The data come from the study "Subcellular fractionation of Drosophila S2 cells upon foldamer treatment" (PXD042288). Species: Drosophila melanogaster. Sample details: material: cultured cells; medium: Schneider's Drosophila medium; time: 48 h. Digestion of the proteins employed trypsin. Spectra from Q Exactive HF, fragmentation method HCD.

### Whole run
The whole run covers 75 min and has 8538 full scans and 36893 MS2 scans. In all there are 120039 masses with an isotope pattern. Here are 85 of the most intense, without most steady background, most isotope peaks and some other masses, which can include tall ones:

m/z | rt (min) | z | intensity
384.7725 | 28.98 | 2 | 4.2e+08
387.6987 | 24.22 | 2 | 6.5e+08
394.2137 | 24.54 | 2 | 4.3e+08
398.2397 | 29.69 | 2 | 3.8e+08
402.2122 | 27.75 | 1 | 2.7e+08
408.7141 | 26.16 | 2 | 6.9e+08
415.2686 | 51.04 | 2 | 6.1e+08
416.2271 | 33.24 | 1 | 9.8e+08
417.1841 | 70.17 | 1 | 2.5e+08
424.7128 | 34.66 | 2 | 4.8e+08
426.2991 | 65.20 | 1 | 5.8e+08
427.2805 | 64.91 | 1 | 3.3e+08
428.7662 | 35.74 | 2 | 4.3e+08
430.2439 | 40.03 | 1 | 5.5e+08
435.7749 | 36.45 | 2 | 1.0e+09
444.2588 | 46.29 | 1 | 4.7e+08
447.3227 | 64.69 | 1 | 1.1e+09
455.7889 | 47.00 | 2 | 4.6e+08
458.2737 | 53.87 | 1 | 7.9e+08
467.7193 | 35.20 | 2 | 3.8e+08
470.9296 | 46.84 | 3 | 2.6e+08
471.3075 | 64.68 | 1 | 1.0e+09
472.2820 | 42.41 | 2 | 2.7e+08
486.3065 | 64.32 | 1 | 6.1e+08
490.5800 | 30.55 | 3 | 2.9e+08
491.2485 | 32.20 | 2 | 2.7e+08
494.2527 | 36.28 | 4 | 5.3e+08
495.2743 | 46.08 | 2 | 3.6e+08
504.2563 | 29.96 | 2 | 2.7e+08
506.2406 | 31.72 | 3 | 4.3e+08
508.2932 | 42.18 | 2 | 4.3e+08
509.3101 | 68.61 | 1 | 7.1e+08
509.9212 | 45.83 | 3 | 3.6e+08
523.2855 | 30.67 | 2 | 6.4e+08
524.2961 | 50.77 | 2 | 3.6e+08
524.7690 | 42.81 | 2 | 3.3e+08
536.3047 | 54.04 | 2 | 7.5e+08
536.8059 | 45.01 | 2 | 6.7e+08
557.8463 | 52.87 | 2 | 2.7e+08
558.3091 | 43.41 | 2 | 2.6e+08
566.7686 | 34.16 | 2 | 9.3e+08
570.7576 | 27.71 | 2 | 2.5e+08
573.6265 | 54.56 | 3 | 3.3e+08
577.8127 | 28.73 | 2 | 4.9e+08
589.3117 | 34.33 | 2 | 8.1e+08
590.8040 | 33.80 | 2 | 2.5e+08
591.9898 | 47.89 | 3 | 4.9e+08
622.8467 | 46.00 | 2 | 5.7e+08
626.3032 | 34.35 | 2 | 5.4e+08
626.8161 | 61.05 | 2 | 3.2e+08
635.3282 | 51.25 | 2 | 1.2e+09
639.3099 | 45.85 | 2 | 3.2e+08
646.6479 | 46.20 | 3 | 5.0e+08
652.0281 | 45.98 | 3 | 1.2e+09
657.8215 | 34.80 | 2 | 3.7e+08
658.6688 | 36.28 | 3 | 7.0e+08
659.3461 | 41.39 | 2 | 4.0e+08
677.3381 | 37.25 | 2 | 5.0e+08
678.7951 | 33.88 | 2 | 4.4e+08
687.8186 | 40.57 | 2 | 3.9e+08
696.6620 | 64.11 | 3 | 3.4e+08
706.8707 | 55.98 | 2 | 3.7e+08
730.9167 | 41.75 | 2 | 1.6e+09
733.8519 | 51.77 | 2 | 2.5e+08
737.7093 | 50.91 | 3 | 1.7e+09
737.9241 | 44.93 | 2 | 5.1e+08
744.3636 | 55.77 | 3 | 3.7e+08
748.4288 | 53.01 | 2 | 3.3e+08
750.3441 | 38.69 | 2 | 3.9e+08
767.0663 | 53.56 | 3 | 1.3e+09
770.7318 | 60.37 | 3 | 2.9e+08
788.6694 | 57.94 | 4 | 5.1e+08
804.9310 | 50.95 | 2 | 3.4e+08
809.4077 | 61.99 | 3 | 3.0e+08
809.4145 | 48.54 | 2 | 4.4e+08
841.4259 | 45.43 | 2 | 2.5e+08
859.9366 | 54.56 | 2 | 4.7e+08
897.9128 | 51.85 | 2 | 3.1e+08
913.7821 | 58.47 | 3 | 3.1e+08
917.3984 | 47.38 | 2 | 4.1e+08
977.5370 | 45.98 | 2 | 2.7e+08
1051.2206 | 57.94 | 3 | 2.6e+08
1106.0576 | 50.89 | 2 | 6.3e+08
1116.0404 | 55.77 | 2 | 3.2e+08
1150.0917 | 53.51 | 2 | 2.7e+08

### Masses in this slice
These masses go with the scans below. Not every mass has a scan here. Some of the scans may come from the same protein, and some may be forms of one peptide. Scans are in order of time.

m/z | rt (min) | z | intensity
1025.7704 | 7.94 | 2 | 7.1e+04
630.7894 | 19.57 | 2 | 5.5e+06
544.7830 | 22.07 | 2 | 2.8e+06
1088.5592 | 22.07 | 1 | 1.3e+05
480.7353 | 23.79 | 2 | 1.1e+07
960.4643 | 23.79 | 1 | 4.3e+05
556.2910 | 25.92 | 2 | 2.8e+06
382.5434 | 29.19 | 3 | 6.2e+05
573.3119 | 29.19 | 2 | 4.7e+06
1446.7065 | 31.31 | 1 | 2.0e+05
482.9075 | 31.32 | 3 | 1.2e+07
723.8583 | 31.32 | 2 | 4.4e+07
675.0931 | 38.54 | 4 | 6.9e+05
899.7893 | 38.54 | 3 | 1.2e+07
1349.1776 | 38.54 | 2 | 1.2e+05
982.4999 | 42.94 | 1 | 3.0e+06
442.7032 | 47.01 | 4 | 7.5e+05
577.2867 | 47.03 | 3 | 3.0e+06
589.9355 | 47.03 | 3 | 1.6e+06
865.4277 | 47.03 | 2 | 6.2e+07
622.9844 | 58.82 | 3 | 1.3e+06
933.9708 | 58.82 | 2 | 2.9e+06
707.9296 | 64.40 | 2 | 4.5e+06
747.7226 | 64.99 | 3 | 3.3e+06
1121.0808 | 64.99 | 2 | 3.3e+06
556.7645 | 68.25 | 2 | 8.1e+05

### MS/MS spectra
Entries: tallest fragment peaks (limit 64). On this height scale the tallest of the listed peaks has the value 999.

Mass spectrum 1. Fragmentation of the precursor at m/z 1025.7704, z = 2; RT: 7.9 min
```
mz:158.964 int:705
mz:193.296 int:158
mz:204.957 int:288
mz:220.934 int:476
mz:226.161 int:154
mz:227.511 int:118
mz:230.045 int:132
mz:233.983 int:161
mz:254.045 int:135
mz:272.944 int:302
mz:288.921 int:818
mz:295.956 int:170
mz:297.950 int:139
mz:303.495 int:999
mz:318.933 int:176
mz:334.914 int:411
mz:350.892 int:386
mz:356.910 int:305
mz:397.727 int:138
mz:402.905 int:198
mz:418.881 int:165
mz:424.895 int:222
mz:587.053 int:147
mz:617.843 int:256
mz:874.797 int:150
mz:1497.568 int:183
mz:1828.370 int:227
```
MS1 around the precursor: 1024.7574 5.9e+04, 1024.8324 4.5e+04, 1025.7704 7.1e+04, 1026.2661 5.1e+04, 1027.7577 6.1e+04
Leading candidate: not identified

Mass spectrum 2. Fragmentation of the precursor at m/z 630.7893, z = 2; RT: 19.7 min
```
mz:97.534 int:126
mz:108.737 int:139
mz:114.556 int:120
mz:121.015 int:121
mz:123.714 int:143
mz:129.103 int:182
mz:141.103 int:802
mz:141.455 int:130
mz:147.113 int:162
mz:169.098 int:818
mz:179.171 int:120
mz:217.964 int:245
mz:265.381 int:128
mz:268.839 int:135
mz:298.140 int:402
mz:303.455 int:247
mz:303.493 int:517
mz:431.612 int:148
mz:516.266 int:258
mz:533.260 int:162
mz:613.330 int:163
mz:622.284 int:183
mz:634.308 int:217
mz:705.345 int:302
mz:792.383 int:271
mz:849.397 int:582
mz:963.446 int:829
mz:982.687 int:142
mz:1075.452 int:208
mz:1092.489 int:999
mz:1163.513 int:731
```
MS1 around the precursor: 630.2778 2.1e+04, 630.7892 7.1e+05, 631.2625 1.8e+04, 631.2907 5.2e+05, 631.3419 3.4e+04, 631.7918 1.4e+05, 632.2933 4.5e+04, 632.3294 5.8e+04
Leading candidate: PAENGSATEQEK (0.99)
Peak assignments:
```
mz:97.534 int:126 [?]
mz:108.737 int:139 [?]
mz:114.556 int:120 [?]
mz:121.015 int:121 [?]
mz:123.714 int:143 [?]
mz:129.103 int:182 [y1-H2O]
mz:141.103 int:802 [a2]
mz:141.455 int:130 [?]
mz:147.113 int:162 [y1]
mz:169.098 int:818 [b2]
mz:179.171 int:120 [?]
mz:217.964 int:245 [?]
mz:265.381 int:128 [?]
mz:268.839 int:135 [?]
mz:298.140 int:402 [b3]
mz:303.455 int:247 [?]
mz:303.493 int:517 [?]
mz:431.612 int:148 [?]
mz:516.266 int:258 [?]
mz:533.260 int:162 [y4]
mz:613.330 int:163 [?]
mz:622.284 int:183 [prec-NH3++]
mz:634.308 int:217 [y5]
mz:705.345 int:302 [y6]
mz:792.383 int:271 [y7]
mz:849.397 int:582 [y8]
mz:963.446 int:829 [y9]
mz:982.687 int:142 [?]
mz:1075.452 int:208 [y10-NH3]
mz:1092.489 int:999 [y10]
mz:1163.513 int:731 [y11]
```

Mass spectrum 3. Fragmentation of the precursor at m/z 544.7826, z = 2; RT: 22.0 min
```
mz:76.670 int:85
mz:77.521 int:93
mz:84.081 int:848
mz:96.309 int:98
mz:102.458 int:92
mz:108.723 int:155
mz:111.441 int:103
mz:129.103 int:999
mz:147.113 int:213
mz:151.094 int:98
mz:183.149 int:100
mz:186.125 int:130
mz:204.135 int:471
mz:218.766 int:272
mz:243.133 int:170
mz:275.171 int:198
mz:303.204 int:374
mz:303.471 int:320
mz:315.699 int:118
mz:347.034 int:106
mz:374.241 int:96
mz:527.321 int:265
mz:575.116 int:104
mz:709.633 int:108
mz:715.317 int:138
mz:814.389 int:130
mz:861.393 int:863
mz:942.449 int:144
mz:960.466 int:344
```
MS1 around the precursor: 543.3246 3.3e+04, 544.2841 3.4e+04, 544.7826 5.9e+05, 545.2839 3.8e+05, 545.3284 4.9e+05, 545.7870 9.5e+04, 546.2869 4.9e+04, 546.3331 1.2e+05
Leading candidate: KVGEGDEVAGK (0.99)
Peak assignments:
```
mz:76.670 int:85 [?]
mz:77.521 int:93 [?]
mz:84.081 int:848 [immonium K-NH3]
mz:96.309 int:98 [?]
mz:102.458 int:92 [?]
mz:108.723 int:155 [?]
mz:111.441 int:103 [?]
mz:129.103 int:999 [y1-H2O]
mz:147.113 int:213 [y1]
mz:151.094 int:98 [?]
mz:183.149 int:100 [?]
mz:186.125 int:130 [y2-H2O]
mz:204.135 int:471 [y2]
mz:218.766 int:272 [?]
mz:243.133 int:170 [?]
mz:275.171 int:198 [y3]
mz:303.204 int:374 [?]
mz:303.471 int:320 [?]
mz:315.699 int:118 [?]
mz:347.034 int:106 [?]
mz:374.241 int:96 [y4]
mz:527.321 int:265 [?]
mz:575.116 int:104 [?]
mz:709.633 int:108 [?]
mz:715.317 int:138 [b7]
mz:814.389 int:130 [b8]
mz:861.393 int:863 [y9]
mz:942.449 int:144 [b10]
mz:960.466 int:344 [y10]
```

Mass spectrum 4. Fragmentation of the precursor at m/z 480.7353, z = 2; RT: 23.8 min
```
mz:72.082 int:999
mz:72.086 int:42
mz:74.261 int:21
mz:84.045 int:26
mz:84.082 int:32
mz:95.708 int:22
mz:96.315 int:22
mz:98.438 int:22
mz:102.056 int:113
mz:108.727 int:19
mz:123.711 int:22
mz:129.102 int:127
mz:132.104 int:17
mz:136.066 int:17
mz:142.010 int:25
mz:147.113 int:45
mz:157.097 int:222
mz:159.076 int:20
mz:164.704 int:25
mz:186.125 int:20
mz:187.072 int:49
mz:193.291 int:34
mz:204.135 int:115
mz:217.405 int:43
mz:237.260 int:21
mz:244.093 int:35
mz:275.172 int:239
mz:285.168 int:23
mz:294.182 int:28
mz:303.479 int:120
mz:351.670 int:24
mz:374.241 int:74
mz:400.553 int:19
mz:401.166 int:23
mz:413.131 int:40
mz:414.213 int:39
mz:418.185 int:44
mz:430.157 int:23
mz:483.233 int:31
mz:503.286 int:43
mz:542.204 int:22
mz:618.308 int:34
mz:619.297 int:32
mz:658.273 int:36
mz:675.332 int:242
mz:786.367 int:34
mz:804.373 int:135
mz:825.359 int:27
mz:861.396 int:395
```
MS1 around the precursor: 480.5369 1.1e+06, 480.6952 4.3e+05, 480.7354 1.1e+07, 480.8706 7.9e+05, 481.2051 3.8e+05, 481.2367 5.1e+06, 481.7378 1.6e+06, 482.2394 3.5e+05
Relative to scan 3, the neutral mass is about 128.09 Da lighter. The peaks in common include scan 3's y1, y2, y3, y4 and y9.
Leading candidate: VGEGDEVAGK (0.99)
Peak assignments:
```
mz:72.082 int:999 [immonium V]
mz:72.086 int:42 [?]
mz:74.261 int:21 [?]
mz:84.045 int:26 [immonium E-H2O]
mz:84.082 int:32 [immonium K-NH3]
mz:95.708 int:22 [?]
mz:96.315 int:22 [?]
mz:98.438 int:22 [?]
mz:102.056 int:113 [immonium E]
mz:108.727 int:19 [?]
mz:123.711 int:22 [?]
mz:129.102 int:127 [a2]
mz:132.104 int:17 [?]
mz:136.066 int:17 [?]
mz:142.010 int:25 [?]
mz:147.113 int:45 [y1]
mz:157.097 int:222 [b2]
mz:159.076 int:20 [GE-CO internal]
mz:164.704 int:25 [?]
mz:186.125 int:20 [y2-H2O]
mz:187.072 int:49 [GE internal]
mz:193.291 int:34 [?]
mz:204.135 int:115 [y2]
mz:217.405 int:43 [?]
mz:237.260 int:21 [?]
mz:244.093 int:35 [GEG internal]
mz:275.172 int:239 [y3]
mz:285.168 int:23 [?]
mz:294.182 int:28 [?]
mz:303.479 int:120 [?]
mz:351.670 int:24 [?]
mz:374.241 int:74 [y4]
mz:400.553 int:19 [?]
mz:401.166 int:23 [GDEV internal]
mz:413.131 int:40 [?]
mz:414.213 int:39 [?]
mz:418.185 int:44 [?]
mz:430.157 int:23 [?]
mz:483.233 int:31 [?]
mz:503.286 int:43 [y5]
mz:542.204 int:22 [?]
mz:618.308 int:34 [y6]
mz:619.297 int:32 [?]
mz:658.273 int:36 [?]
mz:675.332 int:242 [y7]
mz:786.367 int:34 [y8-H2O]
mz:804.373 int:135 [y8]
mz:825.359 int:27 [?]
mz:861.396 int:395 [y9]
```

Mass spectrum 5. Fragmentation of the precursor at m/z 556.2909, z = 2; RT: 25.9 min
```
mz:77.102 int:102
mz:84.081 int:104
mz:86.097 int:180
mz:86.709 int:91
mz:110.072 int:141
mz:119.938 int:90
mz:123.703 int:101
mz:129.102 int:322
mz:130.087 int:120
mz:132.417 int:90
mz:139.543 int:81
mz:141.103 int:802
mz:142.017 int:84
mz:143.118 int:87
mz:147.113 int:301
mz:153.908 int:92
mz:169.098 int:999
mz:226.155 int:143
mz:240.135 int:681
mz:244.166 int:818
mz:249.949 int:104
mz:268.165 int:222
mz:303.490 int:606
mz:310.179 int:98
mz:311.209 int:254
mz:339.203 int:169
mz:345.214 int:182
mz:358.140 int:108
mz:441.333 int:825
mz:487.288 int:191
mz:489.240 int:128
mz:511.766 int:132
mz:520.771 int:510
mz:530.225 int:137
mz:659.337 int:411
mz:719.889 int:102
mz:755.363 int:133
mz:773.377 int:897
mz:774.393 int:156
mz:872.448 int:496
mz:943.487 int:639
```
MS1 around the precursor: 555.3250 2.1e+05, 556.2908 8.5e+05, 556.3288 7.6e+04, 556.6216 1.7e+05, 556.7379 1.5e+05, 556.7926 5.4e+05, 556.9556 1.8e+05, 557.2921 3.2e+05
Leading candidate: APAVNGDAATPK (0.99)
Peak assignments:
```
mz:77.102 int:102 [?]
mz:84.081 int:104 [immonium K-NH3]
mz:86.097 int:180 [?]
mz:86.709 int:91 [?]
mz:110.072 int:141 [?]
mz:119.938 int:90 [?]
mz:123.703 int:101 [?]
mz:129.102 int:322 [y1-H2O]
mz:130.087 int:120 [y1-NH3]
mz:132.417 int:90 [?]
mz:139.543 int:81 [?]
mz:141.103 int:802 [a2]
mz:142.017 int:84 [?]
mz:143.118 int:87 [?]
mz:147.113 int:301 [y1]
mz:153.908 int:92 [?]
mz:169.098 int:999 [b2]
mz:226.155 int:143 [y2-H2O]
mz:240.135 int:681 [b3]
mz:244.166 int:818 [y2]
mz:249.949 int:104 [?]
mz:268.165 int:222 [PAV internal]
mz:303.490 int:606 [?]
mz:310.179 int:98 [?]
mz:311.209 int:254 [a4]
mz:339.203 int:169 [b4]
mz:345.214 int:182 [y3]
mz:358.140 int:108 [?]
mz:441.333 int:825 [?]
mz:487.288 int:191 [y5]
mz:489.240 int:128 [?]
mz:511.766 int:132 [y11-H2O++]
mz:520.771 int:510 [y11++]
mz:530.225 int:137 [?]
mz:659.337 int:411 [y7]
mz:719.889 int:102 [?]
mz:755.363 int:133 [y8-H2O]
mz:773.377 int:897 [y8]
mz:774.393 int:156 [?]
mz:872.448 int:496 [y9]
mz:943.487 int:639 [y10]
```

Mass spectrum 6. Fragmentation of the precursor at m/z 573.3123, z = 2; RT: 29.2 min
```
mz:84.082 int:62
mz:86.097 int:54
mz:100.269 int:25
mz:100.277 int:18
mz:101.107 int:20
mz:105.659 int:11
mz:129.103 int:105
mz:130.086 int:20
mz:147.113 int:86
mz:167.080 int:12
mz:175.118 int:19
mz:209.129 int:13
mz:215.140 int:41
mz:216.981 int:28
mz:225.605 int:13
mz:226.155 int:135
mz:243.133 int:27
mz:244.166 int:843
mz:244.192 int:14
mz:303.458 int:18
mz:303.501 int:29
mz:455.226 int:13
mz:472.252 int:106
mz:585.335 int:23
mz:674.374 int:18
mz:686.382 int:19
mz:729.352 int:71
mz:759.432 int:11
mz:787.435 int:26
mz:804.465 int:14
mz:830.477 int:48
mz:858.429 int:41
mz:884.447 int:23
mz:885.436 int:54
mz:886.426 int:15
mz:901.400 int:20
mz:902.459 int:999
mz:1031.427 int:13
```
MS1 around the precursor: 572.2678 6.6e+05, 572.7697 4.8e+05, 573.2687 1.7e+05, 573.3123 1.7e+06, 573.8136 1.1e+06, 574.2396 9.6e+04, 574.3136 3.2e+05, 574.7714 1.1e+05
Leading candidate: RSIDITTDPK (0.99)
Peak assignments:
```
mz:84.082 int:62 [immonium K-NH3]
mz:86.097 int:54 [immonium L/I]
mz:100.269 int:25 [?]
mz:100.277 int:18 [?]
mz:101.107 int:20 [immonium K]
mz:105.659 int:11 [?]
mz:129.103 int:105 [y1-H2O]
mz:130.086 int:20 [y1-NH3]
mz:147.113 int:86 [y1]
mz:167.080 int:12 [?]
mz:175.118 int:19 [?]
mz:209.129 int:13 [?]
mz:215.140 int:41 [IT internal]
mz:216.981 int:28 [?]
mz:225.605 int:13 [?]
mz:226.155 int:135 [y2-H2O]
mz:243.133 int:27 [?]
mz:244.166 int:843 [y2]
mz:244.192 int:14 [?]
mz:303.458 int:18 [?]
mz:303.501 int:29 [?]
mz:455.226 int:13 [b4-NH3]
mz:472.252 int:106 [b4]
mz:585.335 int:23 [b5]
mz:674.374 int:18 [y6]
mz:686.382 int:19 [b6]
mz:729.352 int:71 [?]
mz:759.432 int:11 [a7]
mz:787.435 int:26 [b7]
mz:804.465 int:14 [?]
mz:830.477 int:48 [?]
mz:858.429 int:41 [?]
mz:884.447 int:23 [b8-H2O]
mz:885.436 int:54 [b8-NH3]
mz:886.426 int:15 [?]
mz:901.400 int:20 [?]
mz:902.459 int:999 [b8]
mz:1031.427 int:13 [?]
```

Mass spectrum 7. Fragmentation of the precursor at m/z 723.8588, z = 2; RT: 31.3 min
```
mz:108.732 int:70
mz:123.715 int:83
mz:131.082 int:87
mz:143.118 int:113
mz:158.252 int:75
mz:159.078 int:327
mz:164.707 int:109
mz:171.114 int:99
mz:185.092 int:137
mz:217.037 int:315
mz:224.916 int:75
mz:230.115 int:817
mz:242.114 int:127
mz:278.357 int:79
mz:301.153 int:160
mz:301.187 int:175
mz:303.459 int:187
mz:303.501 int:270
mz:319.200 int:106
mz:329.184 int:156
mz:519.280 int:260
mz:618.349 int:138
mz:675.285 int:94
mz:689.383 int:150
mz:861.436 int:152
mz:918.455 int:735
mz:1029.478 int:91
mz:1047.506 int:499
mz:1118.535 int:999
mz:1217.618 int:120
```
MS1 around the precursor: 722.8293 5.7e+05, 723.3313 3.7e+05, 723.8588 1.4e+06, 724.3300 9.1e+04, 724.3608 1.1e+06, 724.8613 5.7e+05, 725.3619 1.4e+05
Leading candidate: SAAVAEGGDAVAETAK (0.99)
Peak assignments:
```
mz:108.732 int:70 [?]
mz:123.715 int:83 [?]
mz:131.082 int:87 [a2]
mz:143.118 int:113 [AV-CO internal]
mz:158.252 int:75 [?]
mz:159.078 int:327 [b2]
mz:164.707 int:109 [?]
mz:171.114 int:99 [AV internal]
mz:185.092 int:137 [?]
mz:217.037 int:315 [?]
mz:224.916 int:75 [?]
mz:230.115 int:817 [b3]
mz:242.114 int:127 [?]
mz:278.357 int:79 [?]
mz:301.153 int:160 [?]
mz:301.187 int:175 [y3-H2O]
mz:303.459 int:187 [?]
mz:303.501 int:270 [?]
mz:319.200 int:106 [y3]
mz:329.184 int:156 [b4]
mz:519.280 int:260 [y5]
mz:618.349 int:138 [y6]
mz:675.285 int:94 [?]
mz:689.383 int:150 [y7]
mz:861.436 int:152 [y9]
mz:918.455 int:735 [y10]
mz:1029.478 int:91 [y11-H2O]
mz:1047.506 int:499 [y11]
mz:1118.535 int:999 [y12]
mz:1217.618 int:120 [y13]
```

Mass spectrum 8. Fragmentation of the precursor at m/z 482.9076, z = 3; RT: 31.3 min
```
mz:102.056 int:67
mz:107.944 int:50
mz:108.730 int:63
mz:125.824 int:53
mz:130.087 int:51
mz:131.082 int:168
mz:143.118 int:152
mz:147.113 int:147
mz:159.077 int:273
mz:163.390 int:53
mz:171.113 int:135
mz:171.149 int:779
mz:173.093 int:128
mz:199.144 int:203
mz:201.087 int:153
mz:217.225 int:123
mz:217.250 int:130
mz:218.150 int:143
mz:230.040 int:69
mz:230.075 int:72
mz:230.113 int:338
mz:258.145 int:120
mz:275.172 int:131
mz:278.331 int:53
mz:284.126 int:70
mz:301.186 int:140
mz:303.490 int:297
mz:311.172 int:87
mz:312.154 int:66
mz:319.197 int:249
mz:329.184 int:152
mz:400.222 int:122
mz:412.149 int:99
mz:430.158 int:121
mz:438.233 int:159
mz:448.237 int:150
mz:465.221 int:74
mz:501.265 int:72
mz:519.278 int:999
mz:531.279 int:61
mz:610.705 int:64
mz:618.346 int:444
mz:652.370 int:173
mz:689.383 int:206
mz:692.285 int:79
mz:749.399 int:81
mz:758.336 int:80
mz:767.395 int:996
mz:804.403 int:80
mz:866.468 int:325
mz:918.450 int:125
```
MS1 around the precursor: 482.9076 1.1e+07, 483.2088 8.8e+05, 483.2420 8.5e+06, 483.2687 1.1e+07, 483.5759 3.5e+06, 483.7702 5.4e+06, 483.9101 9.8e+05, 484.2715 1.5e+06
Same neutral mass as scan 7, in a different charge state and at about the same time. The peaks in common include scan 7's b2, b3, b4, y3, y5, y6, y7 and y10.
Leading candidate: SAAVAEGGDAVAETAK (0.99)
Peak assignments:
```
mz:102.056 int:67 [immonium E]
mz:107.944 int:50 [?]
mz:108.730 int:63 [?]
mz:125.824 int:53 [?]
mz:130.087 int:51 [y1-NH3]
mz:131.082 int:168 [a2]
mz:143.118 int:152 [AV-CO internal]
mz:147.113 int:147 [y1]
mz:159.077 int:273 [b2]
mz:163.390 int:53 [?]
mz:171.113 int:135 [AV internal]
mz:171.149 int:779 [?]
mz:173.093 int:128 [TA internal]
mz:199.144 int:203 [?]
mz:201.087 int:153 [AE internal]
mz:217.225 int:123 [?]
mz:217.250 int:130 [?]
mz:218.150 int:143 [y2]
mz:230.040 int:69 [?]
mz:230.075 int:72 [GGD internal]
mz:230.113 int:338 [b3]
mz:258.145 int:120 [?]
mz:275.172 int:131 [?]
mz:278.331 int:53 [?]
mz:284.126 int:70 [?]
mz:301.186 int:140 [y3-H2O]
mz:303.490 int:297 [?]
mz:311.172 int:87 [b4-H2O]
mz:312.154 int:66 [?]
mz:319.197 int:249 [y3]
mz:329.184 int:152 [b4]
mz:400.222 int:122 [b5]
mz:412.149 int:99 [?]
mz:430.158 int:121 [?]
mz:438.233 int:159 [?]
mz:448.237 int:150 [y4]
mz:465.221 int:74 [?]
mz:501.265 int:72 [y5-H2O]
mz:519.278 int:999 [y5]
mz:531.279 int:61 [?]
mz:610.705 int:64 [?]
mz:618.346 int:444 [y6]
mz:652.370 int:173 [?]
mz:689.383 int:206 [y7]
mz:692.285 int:79 [?]
mz:749.399 int:81 [?]
mz:758.336 int:80 [b9]
mz:767.395 int:996 [?]
mz:804.403 int:80 [y8]
mz:866.468 int:325 [?]
mz:918.450 int:125 [y10]
```

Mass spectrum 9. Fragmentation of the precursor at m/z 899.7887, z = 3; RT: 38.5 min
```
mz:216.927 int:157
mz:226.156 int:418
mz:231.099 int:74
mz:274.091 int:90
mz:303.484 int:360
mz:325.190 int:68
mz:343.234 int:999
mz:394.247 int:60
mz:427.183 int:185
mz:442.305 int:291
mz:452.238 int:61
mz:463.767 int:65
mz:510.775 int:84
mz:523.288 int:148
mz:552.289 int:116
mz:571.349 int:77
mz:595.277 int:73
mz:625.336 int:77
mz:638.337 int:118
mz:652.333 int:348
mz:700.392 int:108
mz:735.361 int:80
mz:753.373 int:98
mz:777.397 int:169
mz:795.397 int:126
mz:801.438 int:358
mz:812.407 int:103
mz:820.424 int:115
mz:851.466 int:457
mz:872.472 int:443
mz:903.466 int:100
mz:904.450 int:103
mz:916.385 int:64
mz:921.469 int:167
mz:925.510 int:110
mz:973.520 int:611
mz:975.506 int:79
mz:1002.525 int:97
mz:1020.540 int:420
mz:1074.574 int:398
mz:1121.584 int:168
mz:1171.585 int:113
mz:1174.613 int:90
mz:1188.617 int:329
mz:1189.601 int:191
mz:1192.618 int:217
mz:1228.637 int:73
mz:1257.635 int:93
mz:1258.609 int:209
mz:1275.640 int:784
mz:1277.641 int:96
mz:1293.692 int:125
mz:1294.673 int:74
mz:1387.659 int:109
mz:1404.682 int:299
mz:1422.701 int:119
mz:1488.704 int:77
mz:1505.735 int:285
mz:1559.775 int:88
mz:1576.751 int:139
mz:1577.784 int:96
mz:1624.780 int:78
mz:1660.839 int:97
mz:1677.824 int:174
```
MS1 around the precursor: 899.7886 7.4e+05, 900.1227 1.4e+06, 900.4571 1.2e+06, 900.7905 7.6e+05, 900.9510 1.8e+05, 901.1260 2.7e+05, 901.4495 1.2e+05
Leading candidate: PKPAEEPATVTATESNTTATEEVPVK (0.99)
Peak assignments:
```
mz:216.927 int:157 [?]
mz:226.156 int:418 [b2]
mz:231.099 int:74 [TE internal]
mz:274.091 int:90 [?]
mz:303.484 int:360 [?]
mz:325.190 int:68 [?]
mz:343.234 int:999 [y3]
mz:394.247 int:60 [b4]
mz:427.183 int:185 [PAEE internal]
mz:442.305 int:291 [y4]
mz:452.238 int:61 [b9-H2O++]
mz:463.767 int:65 [?]
mz:510.775 int:84 [b10++]
mz:523.288 int:148 [b5]
mz:552.289 int:116 [b11-H2O++]
mz:571.349 int:77 [y5]
mz:595.277 int:73 [PAEEPA internal]
mz:625.336 int:77 [?]
mz:638.337 int:118 [y12++]
mz:652.333 int:348 [b6]
mz:700.392 int:108 [y6]
mz:735.361 int:80 [?]
mz:753.373 int:98 [y14++]
mz:777.397 int:169 [?]
mz:795.397 int:126 [?]
mz:801.438 int:358 [y7]
mz:812.407 int:103 [b16++]
mz:820.424 int:115 [b8]
mz:851.466 int:457 [?]
mz:872.472 int:443 [y8]
mz:903.466 int:100 [b9-H2O]
mz:904.450 int:103 [b9-NH3]
mz:916.385 int:64 [?]
mz:921.469 int:167 [b9]
mz:925.510 int:110 [?]
mz:973.520 int:611 [y9]
mz:975.506 int:79 [?]
mz:1002.525 int:97 [b10-H2O]
mz:1020.540 int:420 [b10]
mz:1074.574 int:398 [y10]
mz:1121.584 int:168 [b11]
mz:1171.585 int:113 [y11-NH3]
mz:1174.613 int:90 [b12-H2O]
mz:1188.617 int:329 [y11]
mz:1189.601 int:191 [?]
mz:1192.618 int:217 [b12]
mz:1228.637 int:73 [?]
mz:1257.635 int:93 [y12-H2O]
mz:1258.609 int:209 [y12-NH3]
mz:1275.640 int:784 [y12]
mz:1277.641 int:96 [?]
mz:1293.692 int:125 [b13]
mz:1294.673 int:74 [?]
mz:1387.659 int:109 [y13-NH3]
mz:1404.682 int:299 [y13]
mz:1422.701 int:119 [b14]
mz:1488.704 int:77 [y14-NH3]
mz:1505.735 int:285 [y14]
mz:1559.775 int:88 [y15-NH3]
mz:1576.751 int:139 [y15]
mz:1577.784 int:96 [?]
mz:1624.780 int:78 [?]
mz:1660.839 int:97 [?]
mz:1677.824 int:174 [y16]
```

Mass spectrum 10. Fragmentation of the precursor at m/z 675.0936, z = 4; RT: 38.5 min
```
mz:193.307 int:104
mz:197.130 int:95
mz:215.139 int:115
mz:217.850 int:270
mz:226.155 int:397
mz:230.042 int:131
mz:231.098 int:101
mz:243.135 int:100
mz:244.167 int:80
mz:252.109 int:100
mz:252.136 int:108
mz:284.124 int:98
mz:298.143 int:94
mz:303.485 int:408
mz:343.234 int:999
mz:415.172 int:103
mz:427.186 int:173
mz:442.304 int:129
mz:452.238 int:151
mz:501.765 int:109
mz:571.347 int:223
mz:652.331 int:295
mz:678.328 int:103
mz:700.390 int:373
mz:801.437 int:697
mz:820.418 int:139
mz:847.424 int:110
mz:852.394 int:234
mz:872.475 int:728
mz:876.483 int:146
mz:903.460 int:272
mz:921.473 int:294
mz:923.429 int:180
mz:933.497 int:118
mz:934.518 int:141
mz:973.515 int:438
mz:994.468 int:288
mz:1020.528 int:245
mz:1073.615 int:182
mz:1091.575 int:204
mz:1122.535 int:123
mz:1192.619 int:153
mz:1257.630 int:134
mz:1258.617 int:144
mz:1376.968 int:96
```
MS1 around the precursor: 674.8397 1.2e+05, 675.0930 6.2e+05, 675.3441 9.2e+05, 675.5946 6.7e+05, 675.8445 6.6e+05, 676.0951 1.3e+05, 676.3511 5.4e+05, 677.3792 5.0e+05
Same neutral mass as scan 9, at another charge and at about the same time. Shared peaks include scan 9's b12, y3, y4, y5, y6, y7, y8 and y9.
Leading candidate: PKPAEEPATVTATESNTTATEEVPVK (0.99)
Peak assignments:
```
mz:193.307 int:104 [?]
mz:197.130 int:95 [VP internal]
mz:215.139 int:115 [?]
mz:217.850 int:270 [?]
mz:226.155 int:397 [b2]
mz:230.042 int:131 [?]
mz:231.098 int:101 [TE internal]
mz:243.135 int:100 [?]
mz:244.167 int:80 [?]
mz:252.109 int:100 [?]
mz:252.136 int:108 [?]
mz:284.124 int:98 [?]
mz:298.143 int:94 [PAE internal]
mz:303.485 int:408 [?]
mz:343.234 int:999 [y3]
mz:415.172 int:103 [?]
mz:427.186 int:173 [?]
mz:442.304 int:129 [y4]
mz:452.238 int:151 [b9-H2O++]
mz:501.765 int:109 [b10-H2O++]
mz:571.347 int:223 [y5]
mz:652.331 int:295 [b6]
mz:678.328 int:103 [?]
mz:700.390 int:373 [y6]
mz:801.437 int:697 [y7]
mz:820.418 int:139 [b8]
mz:847.424 int:110 [?]
mz:852.394 int:234 [?]
mz:872.475 int:728 [y8]
mz:876.483 int:146 [?]
mz:903.460 int:272 [b9-H2O]
mz:921.473 int:294 [b9]
mz:923.429 int:180 [?]
mz:933.497 int:118 [?]
mz:934.518 int:141 [?]
mz:973.515 int:438 [y9]
mz:994.468 int:288 [?]
mz:1020.528 int:245 [b10]
mz:1073.615 int:182 [?]
mz:1091.575 int:204 [?]
mz:1122.535 int:123 [?]
mz:1192.619 int:153 [b12]
mz:1257.630 int:134 [y12-H2O]
mz:1258.617 int:144 [y12-NH3]
mz:1376.968 int:96 [?]
```

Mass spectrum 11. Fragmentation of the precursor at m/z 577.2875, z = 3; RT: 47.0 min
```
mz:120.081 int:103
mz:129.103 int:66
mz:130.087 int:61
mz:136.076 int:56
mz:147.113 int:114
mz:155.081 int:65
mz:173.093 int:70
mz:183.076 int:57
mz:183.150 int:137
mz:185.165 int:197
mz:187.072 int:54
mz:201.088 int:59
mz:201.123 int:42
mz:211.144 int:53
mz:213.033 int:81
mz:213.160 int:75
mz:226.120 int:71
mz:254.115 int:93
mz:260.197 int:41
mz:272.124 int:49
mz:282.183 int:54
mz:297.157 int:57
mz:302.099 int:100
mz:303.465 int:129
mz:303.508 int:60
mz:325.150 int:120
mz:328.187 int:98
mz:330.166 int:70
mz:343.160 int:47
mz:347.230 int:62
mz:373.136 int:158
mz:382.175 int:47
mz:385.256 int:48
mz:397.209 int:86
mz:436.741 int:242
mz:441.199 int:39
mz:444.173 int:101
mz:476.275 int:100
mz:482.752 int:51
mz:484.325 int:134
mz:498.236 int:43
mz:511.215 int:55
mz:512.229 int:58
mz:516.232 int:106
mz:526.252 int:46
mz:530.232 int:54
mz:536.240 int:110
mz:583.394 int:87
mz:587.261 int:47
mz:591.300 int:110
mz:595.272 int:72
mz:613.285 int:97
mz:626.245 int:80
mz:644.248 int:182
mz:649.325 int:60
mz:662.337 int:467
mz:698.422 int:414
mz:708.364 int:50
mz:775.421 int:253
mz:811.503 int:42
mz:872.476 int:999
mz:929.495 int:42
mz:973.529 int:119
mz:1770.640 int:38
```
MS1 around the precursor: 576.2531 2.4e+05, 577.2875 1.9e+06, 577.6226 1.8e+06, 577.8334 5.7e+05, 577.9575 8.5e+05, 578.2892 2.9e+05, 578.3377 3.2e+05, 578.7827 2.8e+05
Leading candidate: EAAAGEDITPLADESIK (0.99)
Peak assignments:
```
mz:120.081 int:103 [?]
mz:129.103 int:66 [y1-H2O]
mz:130.087 int:61 [y1-NH3]
mz:136.076 int:56 [?]
mz:147.113 int:114 [y1]
mz:155.081 int:65 [?]
mz:173.093 int:70 [a2]
mz:183.076 int:57 [b2-H2O]
mz:183.150 int:137 [PL-CO internal]
mz:185.165 int:197 [?]
mz:187.072 int:54 [GE internal]
mz:201.088 int:59 [b2]
mz:201.123 int:42 [SI internal]
mz:211.144 int:53 [PL internal]
mz:213.033 int:81 [?]
mz:213.160 int:75 [?]
mz:226.120 int:71 [?]
mz:254.115 int:93 [b3-H2O]
mz:260.197 int:41 [y2]
mz:272.124 int:49 [b3]
mz:282.183 int:54 [PLA internal]
mz:297.157 int:57 [?]
mz:302.099 int:100 [GED internal]
mz:303.465 int:129 [?]
mz:303.508 int:60 [?]
mz:325.150 int:120 [b4-H2O]
mz:328.187 int:98 [?]
mz:330.166 int:70 [DIT internal]
mz:343.160 int:47 [b4]
mz:347.230 int:62 [y3]
mz:373.136 int:158 [AGED internal]
mz:382.175 int:47 [b5-H2O]
mz:385.256 int:48 [?]
mz:397.209 int:86 [PLAD internal]
mz:436.741 int:242 [y8++]
mz:441.199 int:39 [?]
mz:444.173 int:101 [?]
mz:476.275 int:100 [y4]
mz:482.752 int:51 [?]
mz:484.325 int:134 [?]
mz:498.236 int:43 [?]
mz:511.215 int:55 [b6-H2O]
mz:512.229 int:58 [?]
mz:516.232 int:106 [?]
mz:526.252 int:46 [PLADE internal]
mz:530.232 int:54 [?]
mz:536.240 int:110 [?]
mz:583.394 int:87 [?]
mz:587.261 int:47 [?]
mz:591.300 int:110 [y5]
mz:595.272 int:72 [?]
mz:613.285 int:97 [PLADES internal]
mz:626.245 int:80 [b7-H2O]
mz:644.248 int:182 [b7]
mz:649.325 int:60 [?]
mz:662.337 int:467 [y6]
mz:698.422 int:414 [?]
mz:708.364 int:50 [?]
mz:775.421 int:253 [y7]
mz:811.503 int:42 [?]
mz:872.476 int:999 [y8]
mz:929.495 int:42 [?]
mz:973.529 int:119 [y9]
mz:1770.640 int:38 [?]
```

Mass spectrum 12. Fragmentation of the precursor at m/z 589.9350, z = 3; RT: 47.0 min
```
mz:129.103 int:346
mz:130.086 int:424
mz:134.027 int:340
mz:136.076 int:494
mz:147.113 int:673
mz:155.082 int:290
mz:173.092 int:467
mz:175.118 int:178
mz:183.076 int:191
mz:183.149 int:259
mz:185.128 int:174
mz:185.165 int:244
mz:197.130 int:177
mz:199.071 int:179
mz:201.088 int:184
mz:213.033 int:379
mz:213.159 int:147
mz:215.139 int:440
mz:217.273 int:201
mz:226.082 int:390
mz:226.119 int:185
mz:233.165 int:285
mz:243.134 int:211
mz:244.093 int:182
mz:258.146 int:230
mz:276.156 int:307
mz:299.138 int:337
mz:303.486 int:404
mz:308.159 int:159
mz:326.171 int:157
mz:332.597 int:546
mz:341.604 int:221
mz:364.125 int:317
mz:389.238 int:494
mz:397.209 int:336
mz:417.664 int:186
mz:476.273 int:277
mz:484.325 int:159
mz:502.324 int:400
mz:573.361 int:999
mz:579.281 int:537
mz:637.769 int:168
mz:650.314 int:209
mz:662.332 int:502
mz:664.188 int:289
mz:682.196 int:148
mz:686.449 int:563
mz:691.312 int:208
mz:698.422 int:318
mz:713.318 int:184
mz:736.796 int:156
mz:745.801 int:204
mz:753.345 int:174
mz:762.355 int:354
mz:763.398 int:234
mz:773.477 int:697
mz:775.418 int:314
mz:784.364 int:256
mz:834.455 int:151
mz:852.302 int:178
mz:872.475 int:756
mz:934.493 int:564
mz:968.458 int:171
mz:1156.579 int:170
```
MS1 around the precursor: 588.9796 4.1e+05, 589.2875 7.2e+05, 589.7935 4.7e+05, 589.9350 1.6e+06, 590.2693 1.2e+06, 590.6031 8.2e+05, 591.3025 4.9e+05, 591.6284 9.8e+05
Against scan 11, the neutral mass is about 37.94 Da heavier. Shared peaks include scan 11's b2, y1, y4, y6, y7 and y8. Moved by the same mass: scan 11's b7 to 682.196.
Leading candidate: EAAAGEDITPLADESIK + a calcium ion in place of two protons (+37.947 Da) (site open) (0.90)
Peak assignments:
```
mz:129.103 int:346 [y1-H2O]
mz:130.086 int:424 [y1-NH3]
mz:134.027 int:340 [?]
mz:136.076 int:494 [?]
mz:147.113 int:673 [y1]
mz:155.082 int:290 [?]
mz:173.092 int:467 [a2]
mz:175.118 int:178 [?]
mz:183.076 int:191 [b2-H2O]
mz:183.149 int:259 [?]
mz:185.128 int:174 [?]
mz:185.165 int:244 [?]
mz:197.130 int:177 [?]
mz:199.071 int:179 [?]
mz:201.088 int:184 [b2]
mz:213.033 int:379 [?]
mz:213.159 int:147 [?]
mz:215.139 int:440 [?]
mz:217.273 int:201 [?]
mz:226.082 int:390 [?]
mz:226.119 int:185 [?]
mz:233.165 int:285 [?]
mz:243.134 int:211 [?]
mz:244.093 int:182 [?]
mz:258.146 int:230 [?]
mz:276.156 int:307 [?]
mz:299.138 int:337 [?]
mz:303.486 int:404 [?]
mz:308.159 int:159 [?]
mz:326.171 int:157 [?]
mz:332.597 int:546 [?]
mz:341.604 int:221 [?]
mz:364.125 int:317 [?]
mz:389.238 int:494 [?]
mz:397.209 int:336 [PLAD internal]
mz:417.664 int:186 [?]
mz:476.273 int:277 [y4]
mz:484.325 int:159 [?]
mz:502.324 int:400 [?]
mz:573.361 int:999 [?]
mz:579.281 int:537 [?]
mz:637.769 int:168 [?]
mz:650.314 int:209 [?]
mz:662.332 int:502 [y6]
mz:664.188 int:289 [b7-H2O]
mz:682.196 int:148 [b7]
mz:686.449 int:563 [?]
mz:691.312 int:208 [?]
mz:698.422 int:318 [?]
mz:713.318 int:184 [y13++]
mz:736.796 int:156 [?]
mz:745.801 int:204 [?]
mz:753.345 int:174 [?]
mz:762.355 int:354 [?]
mz:763.398 int:234 [?]
mz:773.477 int:697 [?]
mz:775.418 int:314 [y7]
mz:784.364 int:256 [y15++]
mz:834.455 int:151 [?]
mz:852.302 int:178 [?]
mz:872.475 int:756 [y8]
mz:934.493 int:564 [?]
mz:968.458 int:171 [?]
mz:1156.579 int:170 [?]
```

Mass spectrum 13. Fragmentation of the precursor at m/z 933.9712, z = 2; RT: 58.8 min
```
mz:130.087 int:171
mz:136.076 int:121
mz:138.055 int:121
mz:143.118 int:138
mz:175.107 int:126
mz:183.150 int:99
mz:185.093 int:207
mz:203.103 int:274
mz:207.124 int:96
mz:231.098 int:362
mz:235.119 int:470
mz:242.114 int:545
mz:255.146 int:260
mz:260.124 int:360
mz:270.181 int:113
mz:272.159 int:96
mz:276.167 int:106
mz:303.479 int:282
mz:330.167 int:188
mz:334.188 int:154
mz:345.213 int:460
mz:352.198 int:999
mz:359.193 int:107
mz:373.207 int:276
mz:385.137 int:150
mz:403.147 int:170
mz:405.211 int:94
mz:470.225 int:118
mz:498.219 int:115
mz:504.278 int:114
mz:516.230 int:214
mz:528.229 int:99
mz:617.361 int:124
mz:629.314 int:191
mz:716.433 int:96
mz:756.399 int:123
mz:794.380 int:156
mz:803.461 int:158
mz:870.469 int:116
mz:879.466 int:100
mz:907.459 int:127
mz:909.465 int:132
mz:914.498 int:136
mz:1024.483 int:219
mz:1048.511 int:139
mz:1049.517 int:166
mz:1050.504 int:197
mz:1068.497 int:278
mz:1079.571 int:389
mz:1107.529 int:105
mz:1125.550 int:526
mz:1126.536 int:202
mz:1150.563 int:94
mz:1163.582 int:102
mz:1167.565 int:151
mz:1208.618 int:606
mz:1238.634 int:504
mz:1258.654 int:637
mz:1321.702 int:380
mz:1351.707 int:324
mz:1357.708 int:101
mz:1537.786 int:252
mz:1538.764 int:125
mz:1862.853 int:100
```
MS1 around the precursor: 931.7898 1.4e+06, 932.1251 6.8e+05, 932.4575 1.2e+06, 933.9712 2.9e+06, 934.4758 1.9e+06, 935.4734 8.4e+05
Leading candidate: TEVSEIEFESVIVETR (0.99)
Peak assignments:
```
mz:130.087 int:171 [?]
mz:136.076 int:121 [?]
mz:138.055 int:121 [?]
mz:143.118 int:138 [?]
mz:175.107 int:126 [?]
mz:183.150 int:99 [?]
mz:185.093 int:207 [?]
mz:203.103 int:274 [a2]
mz:207.124 int:96 [?]
mz:231.098 int:362 [b2]
mz:235.119 int:470 [?]
mz:242.114 int:545 [?]
mz:255.146 int:260 [?]
mz:260.124 int:360 [?]
mz:270.181 int:113 [?]
mz:272.159 int:96 [?]
mz:276.167 int:106 [y2]
mz:303.479 int:282 [?]
mz:330.167 int:188 [b3]
mz:334.188 int:154 [?]
mz:345.213 int:460 [?]
mz:352.198 int:999 [?]
mz:359.193 int:107 [?]
mz:373.207 int:276 [?]
mz:385.137 int:150 [?]
mz:403.147 int:170 [?]
mz:405.211 int:94 [y3]
mz:470.225 int:118 [?]
mz:498.219 int:115 [?]
mz:504.278 int:114 [y4]
mz:516.230 int:214 [?]
mz:528.229 int:99 [b5-H2O]
mz:617.361 int:124 [y5]
mz:629.314 int:191 [?]
mz:716.433 int:96 [y6]
mz:756.399 int:123 [?]
mz:794.380 int:156 [?]
mz:803.461 int:158 [y7]
mz:870.469 int:116 [?]
mz:879.466 int:100 [?]
mz:907.459 int:127 [?]
mz:909.465 int:132 [?]
mz:914.498 int:136 [y8-H2O]
mz:1024.483 int:219 [?]
mz:1048.511 int:139 [?]
mz:1049.517 int:166 [?]
mz:1050.504 int:197 [?]
mz:1068.497 int:278 [?]
mz:1079.571 int:389 [y9]
mz:1107.529 int:105 [?]
mz:1125.550 int:526 [?]
mz:1126.536 int:202 [?]
mz:1150.563 int:94 [?]
mz:1163.582 int:102 [?]
mz:1167.565 int:151 [?]
mz:1208.618 int:606 [y10]
mz:1238.634 int:504 [?]
mz:1258.654 int:637 [?]
mz:1321.702 int:380 [y11]
mz:1351.707 int:324 [?]
mz:1357.708 int:101 [?]
mz:1537.786 int:252 [y13]
mz:1538.764 int:125 [?]
mz:1862.853 int:100 [?]
```

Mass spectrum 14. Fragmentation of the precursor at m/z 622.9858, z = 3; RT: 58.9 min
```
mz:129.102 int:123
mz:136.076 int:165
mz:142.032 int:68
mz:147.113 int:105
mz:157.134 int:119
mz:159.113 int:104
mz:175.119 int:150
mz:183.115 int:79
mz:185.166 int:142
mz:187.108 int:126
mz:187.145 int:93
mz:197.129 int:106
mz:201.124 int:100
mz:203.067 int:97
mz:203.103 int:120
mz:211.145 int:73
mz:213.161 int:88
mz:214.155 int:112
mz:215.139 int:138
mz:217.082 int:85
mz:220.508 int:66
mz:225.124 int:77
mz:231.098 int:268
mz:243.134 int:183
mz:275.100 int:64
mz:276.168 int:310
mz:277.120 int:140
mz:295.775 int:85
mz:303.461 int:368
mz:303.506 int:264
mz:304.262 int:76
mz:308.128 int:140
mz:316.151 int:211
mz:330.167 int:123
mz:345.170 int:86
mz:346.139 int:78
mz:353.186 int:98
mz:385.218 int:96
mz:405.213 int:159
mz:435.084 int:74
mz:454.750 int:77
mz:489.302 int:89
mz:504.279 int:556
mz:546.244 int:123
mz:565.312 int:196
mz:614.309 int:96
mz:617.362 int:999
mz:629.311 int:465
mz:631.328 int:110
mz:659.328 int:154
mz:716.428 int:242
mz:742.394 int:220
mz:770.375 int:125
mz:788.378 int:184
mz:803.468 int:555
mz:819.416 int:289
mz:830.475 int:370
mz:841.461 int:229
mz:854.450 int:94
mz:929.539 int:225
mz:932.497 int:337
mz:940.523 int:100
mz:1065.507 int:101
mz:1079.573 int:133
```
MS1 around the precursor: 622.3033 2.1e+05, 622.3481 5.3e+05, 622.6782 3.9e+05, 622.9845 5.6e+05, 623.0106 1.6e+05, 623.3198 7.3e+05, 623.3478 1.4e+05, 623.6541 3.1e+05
The same neutral mass as scan 13, at another charge and at about the same time. The peaks in common include that scan's b3, y2, y3, y4, y5, y6, y7 and y9.
Leading candidate: TEVSEIEFESVIVETR (0.99)
Peak assignments:
```
mz:129.102 int:123 [?]
mz:136.076 int:165 [?]
mz:142.032 int:68 [?]
mz:147.113 int:105 [?]
mz:157.134 int:119 [?]
mz:159.113 int:104 [?]
mz:175.119 int:150 [y1]
mz:183.115 int:79 [?]
mz:185.166 int:142 [?]
mz:187.108 int:126 [?]
mz:187.145 int:93 [?]
mz:197.129 int:106 [?]
mz:201.124 int:100 [?]
mz:203.067 int:97 [?]
mz:203.103 int:120 [a2]
mz:211.145 int:73 [?]
mz:213.161 int:88 [?]
mz:214.155 int:112 [?]
mz:215.139 int:138 [?]
mz:217.082 int:85 [?]
mz:220.508 int:66 [?]
mz:225.124 int:77 [?]
mz:231.098 int:268 [b2]
mz:243.134 int:183 [?]
mz:275.100 int:64 [?]
mz:276.168 int:310 [y2]
mz:277.120 int:140 [?]
mz:295.775 int:85 [?]
mz:303.461 int:368 [?]
mz:303.506 int:264 [?]
mz:304.262 int:76 [?]
mz:308.128 int:140 [?]
mz:316.151 int:211 [EVS internal]
mz:330.167 int:123 [b3]
mz:345.170 int:86 [?]
mz:346.139 int:78 [?]
mz:353.186 int:98 [?]
mz:385.218 int:96 [?]
mz:405.213 int:159 [y3]
mz:435.084 int:74 [?]
mz:454.750 int:77 [?]
mz:489.302 int:89 [?]
mz:504.279 int:556 [y4]
mz:546.244 int:123 [b5]
mz:565.312 int:196 [?]
mz:614.309 int:96 [?]
mz:617.362 int:999 [y5]
mz:629.311 int:465 [?]
mz:631.328 int:110 [a6]
mz:659.328 int:154 [b6]
mz:716.428 int:242 [y6]
mz:742.394 int:220 [?]
mz:770.375 int:125 [?]
mz:788.378 int:184 [b7]
mz:803.468 int:555 [y7]
mz:819.416 int:289 [?]
mz:830.475 int:370 [?]
mz:841.461 int:229 [?]
mz:854.450 int:94 [?]
mz:929.539 int:225 [?]
mz:932.497 int:337 [y8]
mz:940.523 int:100 [?]
mz:1065.507 int:101 [?]
mz:1079.573 int:133 [y9]
```
Apparently also in the isolation window: QIQELIEAVVLPM[Oxidation]THK/3 at m/z 622.35, with y1 147.113, y3 385.218, y5 629.311, y6 742.394, y7 841.461

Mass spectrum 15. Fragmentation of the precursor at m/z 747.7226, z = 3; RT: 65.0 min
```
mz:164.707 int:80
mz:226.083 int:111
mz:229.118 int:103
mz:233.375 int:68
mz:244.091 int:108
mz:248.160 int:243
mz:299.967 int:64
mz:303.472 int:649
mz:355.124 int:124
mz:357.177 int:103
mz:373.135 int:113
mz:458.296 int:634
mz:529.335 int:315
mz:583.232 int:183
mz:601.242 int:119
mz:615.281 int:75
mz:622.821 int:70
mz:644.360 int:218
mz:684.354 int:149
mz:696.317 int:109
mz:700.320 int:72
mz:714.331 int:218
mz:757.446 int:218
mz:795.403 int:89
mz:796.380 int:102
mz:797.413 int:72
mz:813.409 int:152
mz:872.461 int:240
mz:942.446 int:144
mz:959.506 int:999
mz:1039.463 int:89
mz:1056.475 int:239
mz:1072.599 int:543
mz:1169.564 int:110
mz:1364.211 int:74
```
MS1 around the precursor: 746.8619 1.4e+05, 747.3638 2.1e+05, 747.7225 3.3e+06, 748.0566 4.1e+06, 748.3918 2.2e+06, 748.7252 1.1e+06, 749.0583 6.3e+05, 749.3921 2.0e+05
Leading candidate: ENEIDLVENIISDLDAPITK (0.99)
Peak assignments:
```
mz:164.707 int:80 [?]
mz:226.083 int:111 [b2-H2O]
mz:229.118 int:103 [ID internal]
mz:233.375 int:68 [?]
mz:244.091 int:108 [b2]
mz:248.160 int:243 [y2]
mz:299.967 int:64 [?]
mz:303.472 int:649 [?]
mz:355.124 int:124 [b3-H2O]
mz:357.177 int:103 [NEI internal]
mz:373.135 int:113 [b3]
mz:458.296 int:634 [y4]
mz:529.335 int:315 [y5]
mz:583.232 int:183 [b5-H2O]
mz:601.242 int:119 [b5]
mz:615.281 int:75 [?]
mz:622.821 int:70 [?]
mz:644.360 int:218 [y6]
mz:684.354 int:149 [?]
mz:696.317 int:109 [b6-H2O]
mz:700.320 int:72 [?]
mz:714.331 int:218 [b6]
mz:757.446 int:218 [y7]
mz:795.403 int:89 [b7-H2O]
mz:796.380 int:102 [b7-NH3]
mz:797.413 int:72 [?]
mz:813.409 int:152 [b7]
mz:872.461 int:240 [y8]
mz:942.446 int:144 [b8]
mz:959.506 int:999 [y9]
mz:1039.463 int:89 [b9-NH3]
mz:1056.475 int:239 [b9]
mz:1072.599 int:543 [y10]
mz:1169.564 int:110 [b10]
mz:1364.211 int:74 [?]
```

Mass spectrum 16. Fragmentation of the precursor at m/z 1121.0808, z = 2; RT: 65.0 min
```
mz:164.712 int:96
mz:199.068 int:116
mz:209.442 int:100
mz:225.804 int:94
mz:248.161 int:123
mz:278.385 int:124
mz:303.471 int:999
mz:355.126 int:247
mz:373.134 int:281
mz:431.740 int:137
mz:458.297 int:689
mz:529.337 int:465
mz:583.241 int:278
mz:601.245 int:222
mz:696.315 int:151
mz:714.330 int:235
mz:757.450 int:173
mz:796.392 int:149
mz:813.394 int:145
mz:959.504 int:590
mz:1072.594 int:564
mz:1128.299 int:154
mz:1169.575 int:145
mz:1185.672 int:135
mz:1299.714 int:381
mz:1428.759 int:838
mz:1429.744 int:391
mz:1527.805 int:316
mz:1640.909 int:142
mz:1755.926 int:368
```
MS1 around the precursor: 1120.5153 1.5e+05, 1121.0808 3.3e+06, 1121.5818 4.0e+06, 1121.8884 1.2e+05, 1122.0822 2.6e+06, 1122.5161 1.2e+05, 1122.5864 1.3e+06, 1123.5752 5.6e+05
Same neutral mass as scan 15, in a different charge state and at about the same time. The peaks in common include scan 15's b7, b10, y2, y4, y5, y7, y9 and y10.
Leading candidate: ENEIDLVENIISDLDAPITK (0.99)
Peak assignments:
```
mz:164.712 int:96 [?]
mz:199.068 int:116 [?]
mz:209.442 int:100 [?]
mz:225.804 int:94 [?]
mz:248.161 int:123 [y2]
mz:278.385 int:124 [?]
mz:303.471 int:999 [?]
mz:355.126 int:247 [b3-H2O]
mz:373.134 int:281 [b3]
mz:431.740 int:137 [?]
mz:458.297 int:689 [y4]
mz:529.337 int:465 [y5]
mz:583.241 int:278 [b5-H2O]
mz:601.245 int:222 [b5]
mz:696.315 int:151 [b6-H2O]
mz:714.330 int:235 [b6]
mz:757.450 int:173 [y7]
mz:796.392 int:149 [?]
mz:813.394 int:145 [b7]
mz:959.504 int:590 [y9]
mz:1072.594 int:564 [y10]
mz:1128.299 int:154 [?]
mz:1169.575 int:145 [b10]
mz:1185.672 int:135 [y11]
mz:1299.714 int:381 [y12]
mz:1428.759 int:838 [y13]
mz:1429.744 int:391 [?]
mz:1527.805 int:316 [?]
mz:1640.909 int:142 [y15]
mz:1755.926 int:368 [y16]
```

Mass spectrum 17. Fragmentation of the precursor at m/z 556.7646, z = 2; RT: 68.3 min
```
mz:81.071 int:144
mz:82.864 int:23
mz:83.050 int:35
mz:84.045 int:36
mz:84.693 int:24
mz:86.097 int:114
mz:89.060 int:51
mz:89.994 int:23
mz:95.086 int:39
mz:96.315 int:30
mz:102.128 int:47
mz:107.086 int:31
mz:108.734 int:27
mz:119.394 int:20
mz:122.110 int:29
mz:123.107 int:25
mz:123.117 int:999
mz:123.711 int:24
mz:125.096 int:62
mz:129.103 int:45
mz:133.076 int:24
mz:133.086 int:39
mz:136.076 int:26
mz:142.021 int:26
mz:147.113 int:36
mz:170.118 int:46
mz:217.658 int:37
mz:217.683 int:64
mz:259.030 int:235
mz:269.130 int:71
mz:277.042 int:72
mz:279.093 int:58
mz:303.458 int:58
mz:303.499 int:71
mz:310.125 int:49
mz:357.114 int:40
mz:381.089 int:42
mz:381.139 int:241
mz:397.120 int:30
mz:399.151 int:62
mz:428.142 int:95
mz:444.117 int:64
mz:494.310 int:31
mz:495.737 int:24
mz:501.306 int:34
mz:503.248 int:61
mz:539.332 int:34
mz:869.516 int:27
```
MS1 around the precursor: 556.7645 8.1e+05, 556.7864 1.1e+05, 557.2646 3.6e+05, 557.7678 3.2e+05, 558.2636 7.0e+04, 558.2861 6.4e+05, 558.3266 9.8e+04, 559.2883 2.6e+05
Leading candidate: no confident match

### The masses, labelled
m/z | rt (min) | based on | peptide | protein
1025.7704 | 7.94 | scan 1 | unlabelled | -
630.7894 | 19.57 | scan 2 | PAENGSATEQEK | Akap200
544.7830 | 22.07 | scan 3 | KVGEGDEVAGK | Akap200
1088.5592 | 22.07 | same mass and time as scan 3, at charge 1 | KVGEGDEVAGK | Akap200
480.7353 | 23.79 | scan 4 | VGEGDEVAGK | Akap200
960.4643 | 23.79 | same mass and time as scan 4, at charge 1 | VGEGDEVAGK | Akap200
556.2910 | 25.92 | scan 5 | APAVNGDAATPK | Akap200
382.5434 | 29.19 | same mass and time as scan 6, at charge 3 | RSIDITTDPK | Akap200
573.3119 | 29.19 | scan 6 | RSIDITTDPK | Akap200
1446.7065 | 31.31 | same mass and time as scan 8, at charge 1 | SAAVAEGGDAVAETAK | Akap200
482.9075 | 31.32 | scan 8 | SAAVAEGGDAVAETAK | Akap200
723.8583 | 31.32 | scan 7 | SAAVAEGGDAVAETAK | Akap200
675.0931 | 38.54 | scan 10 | PKPAEEPATVTATESNTTATEEVPVK | Akap200
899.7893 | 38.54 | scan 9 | PKPAEEPATVTATESNTTATEEVPVK | Akap200
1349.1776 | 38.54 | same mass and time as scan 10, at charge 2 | PKPAEEPATVTATESNTTATEEVPVK | Akap200
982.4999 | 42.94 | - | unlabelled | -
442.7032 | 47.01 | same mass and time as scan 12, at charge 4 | EAAAGEDITPLADESIK plus a calcium ion in place of two protons (+37.947 Da), site not determined | Akap200
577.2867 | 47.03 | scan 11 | EAAAGEDITPLADESIK | Akap200
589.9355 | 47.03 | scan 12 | EAAAGEDITPLADESIK and a calcium ion in place of two protons (+37.947 Da), position not fixed by the fragments | Akap200
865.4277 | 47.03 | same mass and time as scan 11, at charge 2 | EAAAGEDITPLADESIK | Akap200
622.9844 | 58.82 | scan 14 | TEVSEIEFESVIVETR | Akap200
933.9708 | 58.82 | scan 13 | TEVSEIEFESVIVETR | Akap200
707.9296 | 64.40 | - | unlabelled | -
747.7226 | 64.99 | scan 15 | ENEIDLVENIISDLDAPITK | Akap200
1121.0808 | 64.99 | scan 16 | ENEIDLVENIISDLDAPITK | Akap200
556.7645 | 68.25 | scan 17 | unlabelled | -

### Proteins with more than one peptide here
- Scans 2, 3, 4, 5, 6, 7, 8, 9, 10, 11, 12, 13, 14, 15 and 16: 10 peptides of A-kinase anchor protein 200 (Akap200, Q9VLL3). These scans cover residues 8-28, 40-51, 80-95, 103-119, 208-219, 241-266, 450-465 and 683-702 of its 753 residues.